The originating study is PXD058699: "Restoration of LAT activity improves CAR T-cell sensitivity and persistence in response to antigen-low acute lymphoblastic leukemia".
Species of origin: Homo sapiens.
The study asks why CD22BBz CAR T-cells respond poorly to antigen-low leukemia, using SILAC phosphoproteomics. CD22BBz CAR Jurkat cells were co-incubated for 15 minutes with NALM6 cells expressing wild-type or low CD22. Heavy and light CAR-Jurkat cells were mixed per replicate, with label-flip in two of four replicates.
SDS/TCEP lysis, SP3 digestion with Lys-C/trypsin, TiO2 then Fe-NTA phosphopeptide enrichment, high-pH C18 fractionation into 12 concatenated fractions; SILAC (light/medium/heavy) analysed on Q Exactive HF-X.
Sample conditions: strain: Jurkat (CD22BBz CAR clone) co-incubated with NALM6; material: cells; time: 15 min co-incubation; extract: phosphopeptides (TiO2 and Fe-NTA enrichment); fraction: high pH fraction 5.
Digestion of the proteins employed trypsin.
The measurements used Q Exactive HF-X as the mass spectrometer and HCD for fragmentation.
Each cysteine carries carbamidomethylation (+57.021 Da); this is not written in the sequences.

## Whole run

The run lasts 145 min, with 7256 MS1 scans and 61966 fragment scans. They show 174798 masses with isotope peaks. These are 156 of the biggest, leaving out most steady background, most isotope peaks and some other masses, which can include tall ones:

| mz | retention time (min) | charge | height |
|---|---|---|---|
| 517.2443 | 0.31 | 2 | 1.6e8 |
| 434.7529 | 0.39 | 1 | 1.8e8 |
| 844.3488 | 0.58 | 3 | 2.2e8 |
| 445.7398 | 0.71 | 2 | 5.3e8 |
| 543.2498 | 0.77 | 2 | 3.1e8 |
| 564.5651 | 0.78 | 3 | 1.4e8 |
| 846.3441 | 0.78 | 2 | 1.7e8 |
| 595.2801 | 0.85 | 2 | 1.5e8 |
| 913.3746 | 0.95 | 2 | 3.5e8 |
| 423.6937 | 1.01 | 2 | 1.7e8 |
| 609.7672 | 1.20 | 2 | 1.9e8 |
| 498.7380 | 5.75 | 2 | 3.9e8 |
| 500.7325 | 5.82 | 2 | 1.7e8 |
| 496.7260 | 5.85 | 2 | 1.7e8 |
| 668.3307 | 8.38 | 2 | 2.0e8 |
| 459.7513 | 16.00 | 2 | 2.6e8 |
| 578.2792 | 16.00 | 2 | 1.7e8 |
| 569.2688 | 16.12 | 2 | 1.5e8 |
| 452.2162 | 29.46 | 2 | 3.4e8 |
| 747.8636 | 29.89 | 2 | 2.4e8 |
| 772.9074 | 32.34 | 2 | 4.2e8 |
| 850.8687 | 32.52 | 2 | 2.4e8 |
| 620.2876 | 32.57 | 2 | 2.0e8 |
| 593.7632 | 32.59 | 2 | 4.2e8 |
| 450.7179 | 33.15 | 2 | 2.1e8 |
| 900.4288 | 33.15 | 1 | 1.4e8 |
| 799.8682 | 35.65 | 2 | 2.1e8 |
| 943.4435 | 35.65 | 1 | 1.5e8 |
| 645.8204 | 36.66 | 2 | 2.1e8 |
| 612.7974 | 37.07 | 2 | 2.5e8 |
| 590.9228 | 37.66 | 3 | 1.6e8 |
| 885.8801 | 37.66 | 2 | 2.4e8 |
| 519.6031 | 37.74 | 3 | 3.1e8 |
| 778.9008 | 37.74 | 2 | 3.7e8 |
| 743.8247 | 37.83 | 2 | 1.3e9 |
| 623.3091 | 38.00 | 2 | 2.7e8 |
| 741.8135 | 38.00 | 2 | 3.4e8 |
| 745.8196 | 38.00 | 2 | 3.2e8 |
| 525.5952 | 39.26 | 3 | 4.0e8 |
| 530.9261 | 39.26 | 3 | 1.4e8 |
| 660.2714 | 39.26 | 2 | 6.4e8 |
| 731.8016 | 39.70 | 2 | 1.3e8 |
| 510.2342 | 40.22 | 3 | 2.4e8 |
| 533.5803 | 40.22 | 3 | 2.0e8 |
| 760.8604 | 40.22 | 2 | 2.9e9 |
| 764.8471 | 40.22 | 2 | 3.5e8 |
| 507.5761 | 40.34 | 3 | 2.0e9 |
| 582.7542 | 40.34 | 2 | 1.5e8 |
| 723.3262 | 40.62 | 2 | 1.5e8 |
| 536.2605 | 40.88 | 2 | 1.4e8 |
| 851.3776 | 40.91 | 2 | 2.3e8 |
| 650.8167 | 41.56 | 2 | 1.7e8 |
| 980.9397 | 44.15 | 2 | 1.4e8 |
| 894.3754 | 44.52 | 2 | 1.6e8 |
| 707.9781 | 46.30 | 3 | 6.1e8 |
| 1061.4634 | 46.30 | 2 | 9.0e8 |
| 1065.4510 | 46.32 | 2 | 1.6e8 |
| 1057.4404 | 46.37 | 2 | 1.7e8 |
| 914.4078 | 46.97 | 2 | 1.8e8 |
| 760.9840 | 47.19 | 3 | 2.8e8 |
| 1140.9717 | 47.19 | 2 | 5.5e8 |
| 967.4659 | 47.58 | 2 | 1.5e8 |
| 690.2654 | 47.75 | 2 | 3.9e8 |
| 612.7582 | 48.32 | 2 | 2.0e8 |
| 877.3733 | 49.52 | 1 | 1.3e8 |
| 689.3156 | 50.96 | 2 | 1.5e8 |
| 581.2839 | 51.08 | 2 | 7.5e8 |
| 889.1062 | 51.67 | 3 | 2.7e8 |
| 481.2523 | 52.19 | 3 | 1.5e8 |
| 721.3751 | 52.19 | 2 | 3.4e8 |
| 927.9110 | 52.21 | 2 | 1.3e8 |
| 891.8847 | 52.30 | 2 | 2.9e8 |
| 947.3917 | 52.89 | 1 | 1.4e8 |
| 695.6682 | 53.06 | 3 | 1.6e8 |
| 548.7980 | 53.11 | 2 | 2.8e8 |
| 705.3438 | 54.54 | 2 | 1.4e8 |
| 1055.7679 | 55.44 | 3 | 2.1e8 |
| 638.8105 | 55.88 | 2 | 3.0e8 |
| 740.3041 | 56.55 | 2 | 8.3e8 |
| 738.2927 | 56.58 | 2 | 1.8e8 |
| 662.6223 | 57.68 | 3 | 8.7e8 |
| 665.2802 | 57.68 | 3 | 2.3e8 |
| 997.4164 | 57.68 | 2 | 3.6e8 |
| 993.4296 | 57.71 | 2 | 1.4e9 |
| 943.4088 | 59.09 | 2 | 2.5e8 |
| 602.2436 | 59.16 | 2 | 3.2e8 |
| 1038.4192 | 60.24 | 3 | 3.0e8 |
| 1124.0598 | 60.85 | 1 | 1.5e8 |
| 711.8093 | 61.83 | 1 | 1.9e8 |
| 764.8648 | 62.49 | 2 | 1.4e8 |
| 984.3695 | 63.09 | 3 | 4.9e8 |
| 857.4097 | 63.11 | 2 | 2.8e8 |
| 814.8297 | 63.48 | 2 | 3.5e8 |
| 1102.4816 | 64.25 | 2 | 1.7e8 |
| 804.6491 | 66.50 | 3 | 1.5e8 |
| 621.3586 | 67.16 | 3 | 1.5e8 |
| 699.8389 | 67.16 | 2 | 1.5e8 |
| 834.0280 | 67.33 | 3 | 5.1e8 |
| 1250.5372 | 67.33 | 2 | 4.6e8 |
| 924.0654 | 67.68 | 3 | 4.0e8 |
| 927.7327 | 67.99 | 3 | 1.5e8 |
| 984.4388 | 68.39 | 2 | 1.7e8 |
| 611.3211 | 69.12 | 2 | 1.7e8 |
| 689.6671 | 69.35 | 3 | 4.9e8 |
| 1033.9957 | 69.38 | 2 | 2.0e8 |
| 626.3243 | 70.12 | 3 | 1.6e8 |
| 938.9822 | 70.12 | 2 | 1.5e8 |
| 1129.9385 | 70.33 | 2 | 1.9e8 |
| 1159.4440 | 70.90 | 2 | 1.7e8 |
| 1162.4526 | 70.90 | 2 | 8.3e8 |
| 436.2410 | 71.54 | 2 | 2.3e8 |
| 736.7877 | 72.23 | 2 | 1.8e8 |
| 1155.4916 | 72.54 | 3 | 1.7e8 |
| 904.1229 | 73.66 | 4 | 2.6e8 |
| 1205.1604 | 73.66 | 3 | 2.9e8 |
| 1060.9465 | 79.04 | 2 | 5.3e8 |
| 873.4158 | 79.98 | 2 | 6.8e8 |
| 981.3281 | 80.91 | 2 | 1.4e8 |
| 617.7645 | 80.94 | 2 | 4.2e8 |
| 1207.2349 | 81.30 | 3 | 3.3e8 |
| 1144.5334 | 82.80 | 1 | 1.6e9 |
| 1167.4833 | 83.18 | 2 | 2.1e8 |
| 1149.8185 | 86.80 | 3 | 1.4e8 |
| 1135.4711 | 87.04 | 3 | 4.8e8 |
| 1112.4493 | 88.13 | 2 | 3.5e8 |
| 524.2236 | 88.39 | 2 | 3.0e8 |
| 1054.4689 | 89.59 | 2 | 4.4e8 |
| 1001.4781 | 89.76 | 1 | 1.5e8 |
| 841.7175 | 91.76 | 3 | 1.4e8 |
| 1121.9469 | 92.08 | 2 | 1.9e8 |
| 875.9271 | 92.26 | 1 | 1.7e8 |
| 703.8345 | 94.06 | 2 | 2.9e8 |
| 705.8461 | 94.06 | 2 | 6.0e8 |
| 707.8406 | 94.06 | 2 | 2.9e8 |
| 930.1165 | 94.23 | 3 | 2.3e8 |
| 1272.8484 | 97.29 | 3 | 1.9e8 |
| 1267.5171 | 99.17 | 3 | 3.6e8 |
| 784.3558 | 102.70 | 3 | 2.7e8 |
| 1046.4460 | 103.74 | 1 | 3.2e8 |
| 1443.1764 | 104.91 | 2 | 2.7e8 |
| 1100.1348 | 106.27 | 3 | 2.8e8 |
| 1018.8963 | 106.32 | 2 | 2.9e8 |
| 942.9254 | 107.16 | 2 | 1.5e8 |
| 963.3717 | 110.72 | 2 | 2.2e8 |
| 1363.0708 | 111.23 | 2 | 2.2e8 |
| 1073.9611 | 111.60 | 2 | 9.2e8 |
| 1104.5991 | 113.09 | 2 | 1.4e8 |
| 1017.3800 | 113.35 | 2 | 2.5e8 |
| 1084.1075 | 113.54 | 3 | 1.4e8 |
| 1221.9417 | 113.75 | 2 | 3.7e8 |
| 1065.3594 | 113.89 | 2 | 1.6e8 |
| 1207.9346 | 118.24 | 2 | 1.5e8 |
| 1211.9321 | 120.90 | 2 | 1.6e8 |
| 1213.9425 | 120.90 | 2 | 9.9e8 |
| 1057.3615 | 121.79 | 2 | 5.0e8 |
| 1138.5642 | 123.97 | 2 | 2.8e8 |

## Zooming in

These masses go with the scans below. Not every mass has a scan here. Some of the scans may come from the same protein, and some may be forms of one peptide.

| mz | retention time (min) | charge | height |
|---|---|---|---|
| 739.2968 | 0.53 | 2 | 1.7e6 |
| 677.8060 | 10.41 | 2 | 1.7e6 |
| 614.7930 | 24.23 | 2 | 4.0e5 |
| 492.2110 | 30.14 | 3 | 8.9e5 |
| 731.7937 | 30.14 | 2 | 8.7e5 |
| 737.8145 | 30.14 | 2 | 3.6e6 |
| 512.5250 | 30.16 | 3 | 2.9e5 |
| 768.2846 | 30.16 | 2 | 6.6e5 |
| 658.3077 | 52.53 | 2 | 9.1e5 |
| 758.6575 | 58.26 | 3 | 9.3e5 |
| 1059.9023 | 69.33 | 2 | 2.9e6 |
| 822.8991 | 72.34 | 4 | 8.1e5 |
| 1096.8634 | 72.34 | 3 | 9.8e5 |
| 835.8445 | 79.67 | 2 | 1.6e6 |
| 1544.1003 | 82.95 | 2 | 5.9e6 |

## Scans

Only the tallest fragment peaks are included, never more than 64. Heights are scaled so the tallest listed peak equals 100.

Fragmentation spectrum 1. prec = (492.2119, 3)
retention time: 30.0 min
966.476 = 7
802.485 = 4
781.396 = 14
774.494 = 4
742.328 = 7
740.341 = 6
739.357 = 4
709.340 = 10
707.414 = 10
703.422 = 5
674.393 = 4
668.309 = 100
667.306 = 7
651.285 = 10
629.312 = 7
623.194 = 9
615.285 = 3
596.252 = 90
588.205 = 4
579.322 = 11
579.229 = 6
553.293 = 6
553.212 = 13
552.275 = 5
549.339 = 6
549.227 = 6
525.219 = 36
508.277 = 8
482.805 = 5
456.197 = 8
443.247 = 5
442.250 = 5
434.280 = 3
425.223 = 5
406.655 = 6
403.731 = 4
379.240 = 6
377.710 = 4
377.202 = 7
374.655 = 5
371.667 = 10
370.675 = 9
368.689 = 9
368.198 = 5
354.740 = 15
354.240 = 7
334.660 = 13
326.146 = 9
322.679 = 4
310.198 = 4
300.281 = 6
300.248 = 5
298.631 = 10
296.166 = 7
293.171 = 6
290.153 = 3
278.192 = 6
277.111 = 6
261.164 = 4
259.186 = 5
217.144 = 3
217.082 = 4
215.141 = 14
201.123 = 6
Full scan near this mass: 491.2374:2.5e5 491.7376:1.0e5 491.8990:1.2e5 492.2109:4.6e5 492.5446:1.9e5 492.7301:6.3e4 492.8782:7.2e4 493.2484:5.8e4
Peak annotations:
296.17	y2 +DR[Label:13C(6)]
456.20	y3 +C
623.19	y4 +S[Phospho]
310.20	b2 +FR[Label:13C(6)]
425.22	b3 +D
553.29	b4 +Q
668.31	b5 +D
334.66	b5++
781.40	b6 +L
525.22	y4-H3PO4
596.25	y5-H3PO4
298.63	y5-H3PO4++
709.34	y6-H3PO4
615.29	y10-H3PO4++
293.17	b2-NH3
651.29	b5-NH3
326.15	b5-NH3++
Best match: FR[Label:13C(6)]DQDLAS[Phospho]CDR[Label:13C(6)]
Match probability: 99%
Could also be: none in contention

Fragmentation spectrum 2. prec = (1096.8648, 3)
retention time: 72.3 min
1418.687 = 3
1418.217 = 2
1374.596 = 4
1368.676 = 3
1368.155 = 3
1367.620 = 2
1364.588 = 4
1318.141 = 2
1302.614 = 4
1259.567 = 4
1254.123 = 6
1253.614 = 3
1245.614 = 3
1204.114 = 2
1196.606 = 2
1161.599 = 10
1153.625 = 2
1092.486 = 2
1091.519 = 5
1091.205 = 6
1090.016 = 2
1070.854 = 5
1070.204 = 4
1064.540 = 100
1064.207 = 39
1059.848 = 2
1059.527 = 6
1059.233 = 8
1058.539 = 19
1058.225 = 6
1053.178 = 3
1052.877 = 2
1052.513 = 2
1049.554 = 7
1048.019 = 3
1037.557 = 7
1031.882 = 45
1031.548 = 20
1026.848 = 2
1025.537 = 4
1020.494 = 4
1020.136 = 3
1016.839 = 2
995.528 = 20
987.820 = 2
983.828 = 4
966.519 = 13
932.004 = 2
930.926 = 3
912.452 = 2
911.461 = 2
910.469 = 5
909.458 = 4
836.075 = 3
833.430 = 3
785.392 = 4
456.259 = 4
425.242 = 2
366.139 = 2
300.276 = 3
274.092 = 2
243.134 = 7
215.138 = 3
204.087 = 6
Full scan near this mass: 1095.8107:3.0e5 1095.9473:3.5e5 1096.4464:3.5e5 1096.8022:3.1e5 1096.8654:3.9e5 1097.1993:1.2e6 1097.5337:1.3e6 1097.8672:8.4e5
Peak annotations:
456.26	y4
785.39	y7 +SNQ
995.53	y9 +PI
1259.57	y11 +PS[Phospho]
1302.61	y23++
243.13	b2 +IE
1153.63	b10
932.00	b17++
1064.54	y10-H3PO4
1161.60	y11-H3PO4
1253.61	y23-H3PO4++
1318.14	y24-H3PO4++
1418.22	y26-H3PO4++
966.52	b18-H3PO4++
1368.16	b25-H3PO4++
215.14	a2
1064.21	precursor-H3PO4+++
1091.21	precursor-NH3+++
1254.12	y23-H3PO4++ iso1
Best match: IEITVEPSQRPGTAINRS[Phospho]PS[Phospho]PISNQPSPR
Match probability: 90%
Could also be: none in contention

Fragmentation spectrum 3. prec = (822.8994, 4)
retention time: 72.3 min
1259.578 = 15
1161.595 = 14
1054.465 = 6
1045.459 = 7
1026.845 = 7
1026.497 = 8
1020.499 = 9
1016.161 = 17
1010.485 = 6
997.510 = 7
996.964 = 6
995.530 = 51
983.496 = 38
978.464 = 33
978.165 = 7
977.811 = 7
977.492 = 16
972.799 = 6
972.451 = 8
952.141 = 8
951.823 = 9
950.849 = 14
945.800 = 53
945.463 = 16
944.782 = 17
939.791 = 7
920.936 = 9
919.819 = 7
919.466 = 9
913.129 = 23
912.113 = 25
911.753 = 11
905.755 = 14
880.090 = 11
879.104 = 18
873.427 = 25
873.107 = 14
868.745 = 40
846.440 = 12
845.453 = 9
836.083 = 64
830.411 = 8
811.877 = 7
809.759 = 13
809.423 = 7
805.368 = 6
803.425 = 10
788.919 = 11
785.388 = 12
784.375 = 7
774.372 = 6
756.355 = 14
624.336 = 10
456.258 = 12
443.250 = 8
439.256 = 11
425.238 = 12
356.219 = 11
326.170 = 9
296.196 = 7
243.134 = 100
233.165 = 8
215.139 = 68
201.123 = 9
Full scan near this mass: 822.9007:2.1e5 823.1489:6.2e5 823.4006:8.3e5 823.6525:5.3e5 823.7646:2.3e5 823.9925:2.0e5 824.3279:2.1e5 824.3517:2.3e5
Peak annotations:
456.26	y4
785.39	y7 +SNQ
995.53	y9 +PI
1259.58	y11 +PS[Phospho]
868.75	y23+++
911.75	y24+++ +E
944.78	y25+++ +V
978.46	y26+++ +T
1016.16	y27+++ +I
243.13	b2 +IE
356.22	b3 +I
1161.60	y11-H3PO4
439.26	b4-H2O
845.45	b16-NH3++
215.14	a2
201.12	int. TV
326.17	int. VEP
443.25	int. EITV
Best match: IEITVEPSQRPGTAINRS[Phospho]PS[Phospho]PISNQPSPR
Match probability: 50%
Could also be: IEITVEPS[Phospho]QRPGTAINRSPS[Phospho]PISNQPSPR (15%); IEIT[Phospho]VEPSQRPGTAINRSPS[Phospho]PISNQPSPR (15%); IEITVEPSQRPGT[Phospho]AINRSPS[Phospho]PISNQPSPR (5%)

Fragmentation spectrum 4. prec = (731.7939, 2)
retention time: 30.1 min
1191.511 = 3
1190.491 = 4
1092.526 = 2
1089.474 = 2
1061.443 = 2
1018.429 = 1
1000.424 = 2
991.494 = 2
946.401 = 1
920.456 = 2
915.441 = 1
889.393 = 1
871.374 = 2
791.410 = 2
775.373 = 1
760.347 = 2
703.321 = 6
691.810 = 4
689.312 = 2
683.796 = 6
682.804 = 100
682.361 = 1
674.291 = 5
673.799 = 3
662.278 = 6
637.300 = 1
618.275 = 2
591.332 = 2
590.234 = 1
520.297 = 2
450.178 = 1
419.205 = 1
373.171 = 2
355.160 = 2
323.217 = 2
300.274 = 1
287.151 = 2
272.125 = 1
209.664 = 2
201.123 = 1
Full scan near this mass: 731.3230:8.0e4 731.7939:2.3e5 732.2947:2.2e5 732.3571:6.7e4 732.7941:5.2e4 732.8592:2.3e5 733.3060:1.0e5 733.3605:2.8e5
Peak annotations:
450.18	y3 +CDR
419.21	b3 +FRD
662.28	b5 +QD
775.37	b6 +L
590.23	y5-H3PO4
703.32	y6-H3PO4
946.40	y8-H3PO4
1061.44	y9-H3PO4
287.15	b2-NH3
915.44	b8-H3PO4
1190.49	b10-H3PO4
682.80	precursor-H3PO4++
Best match: FRDQDLAS[Phospho]CDR
Match probability: 99%
Could also be: none in contention

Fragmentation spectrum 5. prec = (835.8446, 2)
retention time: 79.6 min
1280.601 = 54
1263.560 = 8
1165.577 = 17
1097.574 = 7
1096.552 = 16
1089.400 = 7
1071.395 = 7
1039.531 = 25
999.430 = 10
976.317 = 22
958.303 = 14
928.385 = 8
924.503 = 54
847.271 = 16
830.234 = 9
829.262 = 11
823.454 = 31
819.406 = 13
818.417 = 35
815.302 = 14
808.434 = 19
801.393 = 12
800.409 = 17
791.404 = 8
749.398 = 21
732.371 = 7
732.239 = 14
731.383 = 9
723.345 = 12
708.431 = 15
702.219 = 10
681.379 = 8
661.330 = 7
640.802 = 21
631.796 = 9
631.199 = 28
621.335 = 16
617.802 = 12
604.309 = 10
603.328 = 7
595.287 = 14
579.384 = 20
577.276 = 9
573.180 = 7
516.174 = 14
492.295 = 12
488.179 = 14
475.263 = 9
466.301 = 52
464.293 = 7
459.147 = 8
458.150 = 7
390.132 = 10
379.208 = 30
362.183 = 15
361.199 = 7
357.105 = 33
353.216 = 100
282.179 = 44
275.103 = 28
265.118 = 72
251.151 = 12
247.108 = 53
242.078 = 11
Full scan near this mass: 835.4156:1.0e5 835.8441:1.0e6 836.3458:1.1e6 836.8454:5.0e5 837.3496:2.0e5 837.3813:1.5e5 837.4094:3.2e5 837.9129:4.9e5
Peak annotations:
282.18	y2 +MK[Label:2H(4)]
353.22	y3 +A
466.30	y4 +I
579.38	y5 +I
708.43	y6 +E
823.45	y7 +D
924.50	y8 +T
1039.53	y9 +D
1096.55	y10 +G
1263.56	y11 +S[Phospho]
1165.58	y11-H3PO4
1280.60	y12-H3PO4
640.80	y12-H3PO4++
275.10	b2-H2O
390.13	b3-H2O
265.12	a2
Best match: EYDS[Phospho]GDTDEIIAMK[Label:2H(4)]
Match probability: 99%
Could also be: none in contention

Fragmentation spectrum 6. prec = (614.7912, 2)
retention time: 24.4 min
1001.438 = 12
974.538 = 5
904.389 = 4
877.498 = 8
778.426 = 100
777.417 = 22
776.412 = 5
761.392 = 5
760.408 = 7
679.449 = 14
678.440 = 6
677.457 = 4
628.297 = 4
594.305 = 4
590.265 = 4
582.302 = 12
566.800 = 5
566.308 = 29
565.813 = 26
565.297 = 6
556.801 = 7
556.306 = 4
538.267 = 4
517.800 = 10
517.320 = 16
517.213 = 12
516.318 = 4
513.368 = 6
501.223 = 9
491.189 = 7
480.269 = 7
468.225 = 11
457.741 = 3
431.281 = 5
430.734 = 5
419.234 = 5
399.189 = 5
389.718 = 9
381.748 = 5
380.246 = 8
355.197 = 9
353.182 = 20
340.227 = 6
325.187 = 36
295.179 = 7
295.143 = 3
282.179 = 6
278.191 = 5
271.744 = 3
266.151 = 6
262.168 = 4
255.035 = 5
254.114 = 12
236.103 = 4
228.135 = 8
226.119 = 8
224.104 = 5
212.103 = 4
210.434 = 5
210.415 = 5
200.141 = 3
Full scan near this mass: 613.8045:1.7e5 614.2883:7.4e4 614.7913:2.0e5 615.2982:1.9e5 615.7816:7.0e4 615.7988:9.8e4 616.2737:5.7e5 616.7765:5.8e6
Peak annotations:
380.25	y3 +TQK[Label:2H(4)]
582.30	y5 +SD
778.43	y7 +PV
389.72	y7++
877.50	y8 +V
974.54	y9 +P
255.04	b2 +SS[Phospho]
262.17	y2-NH3
760.41	y7-H2O
761.39	y7-NH3
430.73	y8-NH3++
254.11	b3-H3PO4
353.18	b4-H3PO4
565.81	precursor-H3PO4++
399.19	int. PVSD
628.30	int. PVSDTQ
Best match: SS[Phospho]PVPVSDTQK[Label:2H(4)]
Match probability: 80%
Could also be: S[Phospho]SPVPVSDTQK[Label:2H(4)] (15%)

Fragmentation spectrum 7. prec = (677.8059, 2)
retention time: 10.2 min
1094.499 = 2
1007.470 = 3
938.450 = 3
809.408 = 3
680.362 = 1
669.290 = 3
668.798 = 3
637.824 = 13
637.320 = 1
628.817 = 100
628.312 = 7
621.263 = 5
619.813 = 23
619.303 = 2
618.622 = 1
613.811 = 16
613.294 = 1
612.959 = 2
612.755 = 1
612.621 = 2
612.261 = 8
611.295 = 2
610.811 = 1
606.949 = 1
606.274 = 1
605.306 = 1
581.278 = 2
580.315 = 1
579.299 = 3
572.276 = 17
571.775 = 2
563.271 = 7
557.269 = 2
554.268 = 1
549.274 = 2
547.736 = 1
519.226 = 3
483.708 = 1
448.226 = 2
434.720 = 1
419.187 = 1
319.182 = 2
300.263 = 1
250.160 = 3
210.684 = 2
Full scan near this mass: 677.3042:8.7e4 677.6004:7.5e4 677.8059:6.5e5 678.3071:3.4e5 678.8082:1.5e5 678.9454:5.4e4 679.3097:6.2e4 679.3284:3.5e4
Peak annotations:
680.36	y6
809.41	y7 +E
938.45	y8 +E
250.16	b2 +R[Label:13C(6)]S
419.19	b6++
483.71	b7++ +E
519.23	b8++ +A
547.74	b9++ +G
612.26	b10++ +E
1007.47	y9-H3PO4
1094.50	y10-H3PO4
319.18	b3-H3PO4
448.23	b4-H3PO4
434.72	b7-H3PO4++
563.27	b10-H3PO4++
628.82	precursor-H3PO4++
668.80	precursor-H2O++
669.29	precursor-NH3++
Best match: R[Label:13C(6)]SS[Phospho]EER[Label:13C(6)]EAGEI
Match probability: 95%
Could also be: R[Label:13C(6)]S[Phospho]SEER[Label:13C(6)]EAGEI (5%)

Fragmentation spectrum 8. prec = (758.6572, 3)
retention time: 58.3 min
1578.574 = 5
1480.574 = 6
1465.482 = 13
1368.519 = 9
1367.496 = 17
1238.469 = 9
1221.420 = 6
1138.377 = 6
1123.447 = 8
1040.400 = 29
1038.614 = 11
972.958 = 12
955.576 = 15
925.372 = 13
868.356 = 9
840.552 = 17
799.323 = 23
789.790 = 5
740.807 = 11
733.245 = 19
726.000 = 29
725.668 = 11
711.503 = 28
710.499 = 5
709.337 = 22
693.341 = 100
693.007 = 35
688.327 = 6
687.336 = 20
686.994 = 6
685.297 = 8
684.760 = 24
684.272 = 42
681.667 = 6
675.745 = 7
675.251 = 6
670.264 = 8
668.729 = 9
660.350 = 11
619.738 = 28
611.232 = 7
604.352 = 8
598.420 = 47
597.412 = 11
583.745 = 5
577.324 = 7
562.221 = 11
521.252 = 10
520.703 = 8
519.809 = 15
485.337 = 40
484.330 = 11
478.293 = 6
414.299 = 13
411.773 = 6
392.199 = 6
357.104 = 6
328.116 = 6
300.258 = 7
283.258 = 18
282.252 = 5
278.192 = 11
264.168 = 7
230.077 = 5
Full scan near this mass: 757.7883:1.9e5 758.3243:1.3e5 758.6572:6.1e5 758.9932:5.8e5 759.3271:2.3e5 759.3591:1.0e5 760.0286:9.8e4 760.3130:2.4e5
Peak annotations:
283.26	y2 +K[Label:2H(4)]K[Label:2H(4)]
414.30	y3 +M
485.34	y4 +A
598.42	y5 +I
711.50	y6 +I
840.55	y7 +E
955.58	y8 +D
478.29	y8++
230.08	b2 +ND
392.20	b3 +R[Label:13C(6)]
1138.38	b9
411.77	y7-H2O++
1038.61	y9-H3PO4
519.81	y9-H3PO4++
577.32	y10-H3PO4++
868.36	b7-H3PO4
925.37	b8-H3PO4
1040.40	b9-H3PO4
520.70	b9-H3PO4++
1221.42	b10-H3PO4
668.73	b11-H3PO4++
1465.48	b12-H3PO4
733.25	b12-H3PO4++
1578.57	b13-H3PO4
789.79	b13-H3PO4++
726.00	precursor-H3PO4+++
264.17	int. MK[Label:2H(4)]
Best match: NDR[Label:13C(6)]EYDS[Phospho]GDT[Phospho]DEIIAMK[Label:2H(4)]K[Label:2H(4)]
Match probability: 99%
Could also be: none in contention

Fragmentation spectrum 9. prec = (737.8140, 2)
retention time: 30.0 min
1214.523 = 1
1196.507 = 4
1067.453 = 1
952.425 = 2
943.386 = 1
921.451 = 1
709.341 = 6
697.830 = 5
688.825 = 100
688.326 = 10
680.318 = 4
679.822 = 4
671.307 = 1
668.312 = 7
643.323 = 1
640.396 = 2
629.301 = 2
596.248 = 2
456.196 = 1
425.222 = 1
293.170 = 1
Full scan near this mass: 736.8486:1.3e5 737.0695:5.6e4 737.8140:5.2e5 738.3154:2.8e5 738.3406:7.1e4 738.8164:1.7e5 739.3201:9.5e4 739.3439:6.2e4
The same neutral mass as scan 1, at another charge and at about the same time. Shared peaks include that scan's b3, b5 and y3.
Peak annotations:
456.20	y3 +CDR[Label:13C(6)]
425.22	b3 +FR[Label:13C(6)]D
668.31	b5 +QD
596.25	y5-H3PO4
709.34	y6-H3PO4
952.43	y8-H3PO4
1067.45	y9-H3PO4
293.17	b2-NH3
921.45	b8-H3PO4
1196.51	b10-H3PO4
688.83	precursor-H3PO4++
Best match: FR[Label:13C(6)]DQDLAS[Phospho]CDR[Label:13C(6)]
Match probability: 99%
Could also be: none in contention

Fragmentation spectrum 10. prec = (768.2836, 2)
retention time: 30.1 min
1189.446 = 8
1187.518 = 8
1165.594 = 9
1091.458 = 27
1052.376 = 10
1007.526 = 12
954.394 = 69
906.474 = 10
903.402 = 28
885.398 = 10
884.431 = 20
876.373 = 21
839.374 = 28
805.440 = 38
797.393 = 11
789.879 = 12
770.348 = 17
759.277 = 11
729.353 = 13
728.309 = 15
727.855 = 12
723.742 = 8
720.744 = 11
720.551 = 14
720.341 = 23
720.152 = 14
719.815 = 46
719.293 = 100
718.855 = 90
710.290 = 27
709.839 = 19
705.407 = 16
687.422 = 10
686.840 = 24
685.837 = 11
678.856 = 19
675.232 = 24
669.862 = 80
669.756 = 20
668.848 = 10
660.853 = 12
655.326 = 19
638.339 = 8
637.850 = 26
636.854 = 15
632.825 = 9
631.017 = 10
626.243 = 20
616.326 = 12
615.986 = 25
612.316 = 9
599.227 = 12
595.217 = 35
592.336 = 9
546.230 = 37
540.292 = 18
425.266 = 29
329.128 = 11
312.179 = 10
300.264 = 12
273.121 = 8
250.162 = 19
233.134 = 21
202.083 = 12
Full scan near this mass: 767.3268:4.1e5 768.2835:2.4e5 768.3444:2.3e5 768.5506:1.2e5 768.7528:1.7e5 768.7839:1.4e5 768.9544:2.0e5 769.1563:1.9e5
Peak annotations:
312.18	y2 +MR[Label:13C(6)]
425.27	y3 +I
540.29	y4 +D
655.33	y5 +D
770.35	y6 +D
1052.38	y8 +DS[Phospho]
1189.45	y9 +H
595.22	y9++
675.23	y10++ +C
599.23	b5
839.37	y7-H3PO4
954.39	y8-H3PO4
1091.46	y9-H3PO4
546.23	y9-H3PO4++
626.24	y10-H3PO4++
669.76	y11-H3PO4++
329.13	b3-H2O
719.29	precursor-H3PO4++
759.28	precursor-H2O++
Best match: VSCHDS[Phospho]DDDIMR[Label:13C(6)]
Match probability: 99%
Could also be: none in contention

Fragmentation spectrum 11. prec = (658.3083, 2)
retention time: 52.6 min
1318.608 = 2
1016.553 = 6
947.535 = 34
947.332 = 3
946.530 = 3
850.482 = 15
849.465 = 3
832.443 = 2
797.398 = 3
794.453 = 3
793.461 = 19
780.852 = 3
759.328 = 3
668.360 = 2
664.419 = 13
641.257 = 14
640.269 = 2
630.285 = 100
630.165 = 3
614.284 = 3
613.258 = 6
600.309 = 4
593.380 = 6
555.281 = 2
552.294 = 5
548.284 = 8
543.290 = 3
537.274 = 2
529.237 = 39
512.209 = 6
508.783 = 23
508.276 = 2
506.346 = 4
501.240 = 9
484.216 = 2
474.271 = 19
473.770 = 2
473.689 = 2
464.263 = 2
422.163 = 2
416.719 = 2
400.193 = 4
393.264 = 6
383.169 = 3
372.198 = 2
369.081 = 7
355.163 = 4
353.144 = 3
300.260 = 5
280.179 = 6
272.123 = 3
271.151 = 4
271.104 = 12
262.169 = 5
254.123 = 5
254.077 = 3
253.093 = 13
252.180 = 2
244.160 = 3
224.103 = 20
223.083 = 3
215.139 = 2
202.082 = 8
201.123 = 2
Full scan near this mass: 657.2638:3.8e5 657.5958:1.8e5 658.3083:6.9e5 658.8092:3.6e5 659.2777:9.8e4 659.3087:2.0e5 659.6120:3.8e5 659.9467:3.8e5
Peak annotations:
280.18	y2 +EK[Label:2H(4)]
393.26	y3 +L
506.35	y4 +L
593.38	y5 +S
664.42	y6 +A
793.46	y7 +E
850.48	y8 +G
947.54	y9 +P
474.27	y9++
202.08	b2 +NS
369.08	b3 +S[Phospho]
262.17	y2-H2O
1016.55	y10-H3PO4
508.78	y10-H3PO4++
552.29	y11-H3PO4++
271.10	b3-H3PO4
355.16	int. PGEA
555.28	int. PGEASL
Best match: NSS[Phospho]PGEASLLEK[Label:2H(4)]
Match probability: 99%
Could also be: none in contention

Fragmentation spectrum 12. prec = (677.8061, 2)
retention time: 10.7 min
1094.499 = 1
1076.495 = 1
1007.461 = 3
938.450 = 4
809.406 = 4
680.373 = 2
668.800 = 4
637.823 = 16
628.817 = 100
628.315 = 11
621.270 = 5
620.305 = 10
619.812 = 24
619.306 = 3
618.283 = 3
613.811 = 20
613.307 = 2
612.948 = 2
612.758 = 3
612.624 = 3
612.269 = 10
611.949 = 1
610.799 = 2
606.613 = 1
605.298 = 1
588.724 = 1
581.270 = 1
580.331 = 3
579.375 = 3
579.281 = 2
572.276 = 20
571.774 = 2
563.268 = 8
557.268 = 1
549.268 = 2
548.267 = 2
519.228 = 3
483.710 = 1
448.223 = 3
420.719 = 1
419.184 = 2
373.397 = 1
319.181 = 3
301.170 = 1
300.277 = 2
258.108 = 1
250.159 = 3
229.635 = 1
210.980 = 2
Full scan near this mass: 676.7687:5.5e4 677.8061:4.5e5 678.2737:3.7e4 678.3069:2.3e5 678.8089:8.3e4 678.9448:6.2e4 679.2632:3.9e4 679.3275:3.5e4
The same precursor as scan 7. Shared peaks include scan 7's b2, b6++, b7++, b8++, b10++, y6, y7 and y8.
Peak annotations:
680.37	y6
809.41	y7 +E
938.45	y8 +E
250.16	b2 +R[Label:13C(6)]S
419.18	b6++
483.71	b7++ +E
519.23	b8++ +A
612.27	b10++ +GE
1007.46	y9-H3PO4
1094.50	y10-H3PO4
319.18	b3-H3PO4
448.22	b4-H3PO4
563.27	b10-H3PO4++
628.82	precursor-H3PO4++
668.80	precursor-H2O++
258.11	int. EAG
Best match: R[Label:13C(6)]SS[Phospho]EER[Label:13C(6)]EAGEI
Match probability: 85%
Could also be: R[Label:13C(6)]S[Phospho]SEER[Label:13C(6)]EAGEI (10%)

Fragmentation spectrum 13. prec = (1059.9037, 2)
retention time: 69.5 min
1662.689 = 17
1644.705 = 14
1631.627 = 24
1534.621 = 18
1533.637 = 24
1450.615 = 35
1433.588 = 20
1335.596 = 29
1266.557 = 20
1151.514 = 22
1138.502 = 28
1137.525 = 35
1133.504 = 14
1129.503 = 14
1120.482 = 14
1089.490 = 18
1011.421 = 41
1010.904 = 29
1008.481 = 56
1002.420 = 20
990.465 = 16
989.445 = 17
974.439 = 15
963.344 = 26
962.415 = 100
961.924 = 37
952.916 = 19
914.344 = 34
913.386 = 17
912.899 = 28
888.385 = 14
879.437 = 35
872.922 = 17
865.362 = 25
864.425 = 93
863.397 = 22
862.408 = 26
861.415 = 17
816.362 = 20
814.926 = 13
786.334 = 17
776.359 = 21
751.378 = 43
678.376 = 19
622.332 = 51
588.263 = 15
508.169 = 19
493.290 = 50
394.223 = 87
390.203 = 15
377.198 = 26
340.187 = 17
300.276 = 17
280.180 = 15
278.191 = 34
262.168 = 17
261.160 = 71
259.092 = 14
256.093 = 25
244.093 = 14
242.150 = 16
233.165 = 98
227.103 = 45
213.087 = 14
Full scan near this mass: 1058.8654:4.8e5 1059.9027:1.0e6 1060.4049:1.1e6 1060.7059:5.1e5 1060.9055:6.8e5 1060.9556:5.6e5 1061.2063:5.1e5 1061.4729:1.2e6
Peak annotations:
280.18	y2 +EK[Label:2H(4)]
394.22	y3 +N
493.29	y4 +V
622.33	y5 +E
751.38	y6 +E
879.44	y7 +Q
1008.48	y8 +E
1137.53	y9 +E
1266.56	y10 +E
261.16	b2 +FL
390.20	b3 +E
262.17	y2-H2O
377.20	y3-NH3
861.42	y7-H2O
862.41	y7-NH3
990.47	y8-H2O
1120.48	y9-NH3
1335.60	y11-H3PO4
1450.62	y12-H3PO4
1631.63	y13-H3PO4
588.26	b5-H3PO4
233.17	a2
1010.90	precursor-H3PO4++
244.09	int. NE
259.09	int. EE
Best match: FLET[Phospho]DS[Phospho]EEEQEEVNEK[Label:2H(4)]
Match probability: 99%
Could also be: none in contention

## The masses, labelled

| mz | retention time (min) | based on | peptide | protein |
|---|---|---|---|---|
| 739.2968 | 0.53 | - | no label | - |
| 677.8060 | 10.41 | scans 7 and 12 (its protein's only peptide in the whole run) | R[Label:13C(6)]SS[Phospho]EER[Label:13C(6)]EAGEI (site uncertain) | LUC7L2 (rests on one peptide) |
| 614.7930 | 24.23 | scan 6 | SS[Phospho]PVPVSDTQK[Label:2H(4)] (site uncertain) | NOL8 |
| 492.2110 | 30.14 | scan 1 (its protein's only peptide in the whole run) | FR[Label:13C(6)]DQDLAS[Phospho]CDR[Label:13C(6)] | LUC7L2 (rests on one peptide) |
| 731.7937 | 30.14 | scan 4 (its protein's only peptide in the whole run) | FRDQDLAS[Phospho]CDR | LUC7L2 (rests on one peptide) |
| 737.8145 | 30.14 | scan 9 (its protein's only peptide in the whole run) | FR[Label:13C(6)]DQDLAS[Phospho]CDR[Label:13C(6)] | LUC7L2 (rests on one peptide) |
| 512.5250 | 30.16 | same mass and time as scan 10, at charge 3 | VSCHDS[Phospho]DDDIMR[Label:13C(6)] | NOL8 |
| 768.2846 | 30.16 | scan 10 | VSCHDS[Phospho]DDDIMR[Label:13C(6)] | NOL8 |
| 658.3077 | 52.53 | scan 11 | NSS[Phospho]PGEASLLEK[Label:2H(4)] | NOL8 |
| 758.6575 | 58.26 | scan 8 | NDR[Label:13C(6)]EYDS[Phospho]GDT[Phospho]DEIIAMK[Label:2H(4)]K[Label:2H(4)] | NOL8 |
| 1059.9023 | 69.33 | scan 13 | FLET[Phospho]DS[Phospho]EEEQEEVNEK[Label:2H(4)] | NOL8 |
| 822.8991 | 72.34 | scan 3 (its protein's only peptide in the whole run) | IEITVEPSQRPGTAINRS[Phospho]PS[Phospho]PISNQPSPR (site uncertain) | TAB3 (rests on one peptide) |
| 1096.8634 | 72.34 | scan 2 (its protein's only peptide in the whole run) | IEITVEPSQRPGTAINRS[Phospho]PS[Phospho]PISNQPSPR | TAB3 (rests on one peptide) |
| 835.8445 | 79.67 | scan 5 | EYDS[Phospho]GDTDEIIAMK[Label:2H(4)] | NOL8 |
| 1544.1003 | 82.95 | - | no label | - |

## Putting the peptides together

- Scans 1, 4, 7, 9 and 12: 2 peptides of Putative RNA-binding protein Luc7-like 2 (LUC7L2, Q9Y383). These scans cover residues 340-350 and 382-392 of its 392 residues.
- Scans 5, 6, 8, 10, 11 and 13: 6 peptides of Nucleolar protein 8 (NOL8, Q76FK4). These scans cover residues 267-277, 360-389, 885-900 and 1097-1108 of its 1167 residues.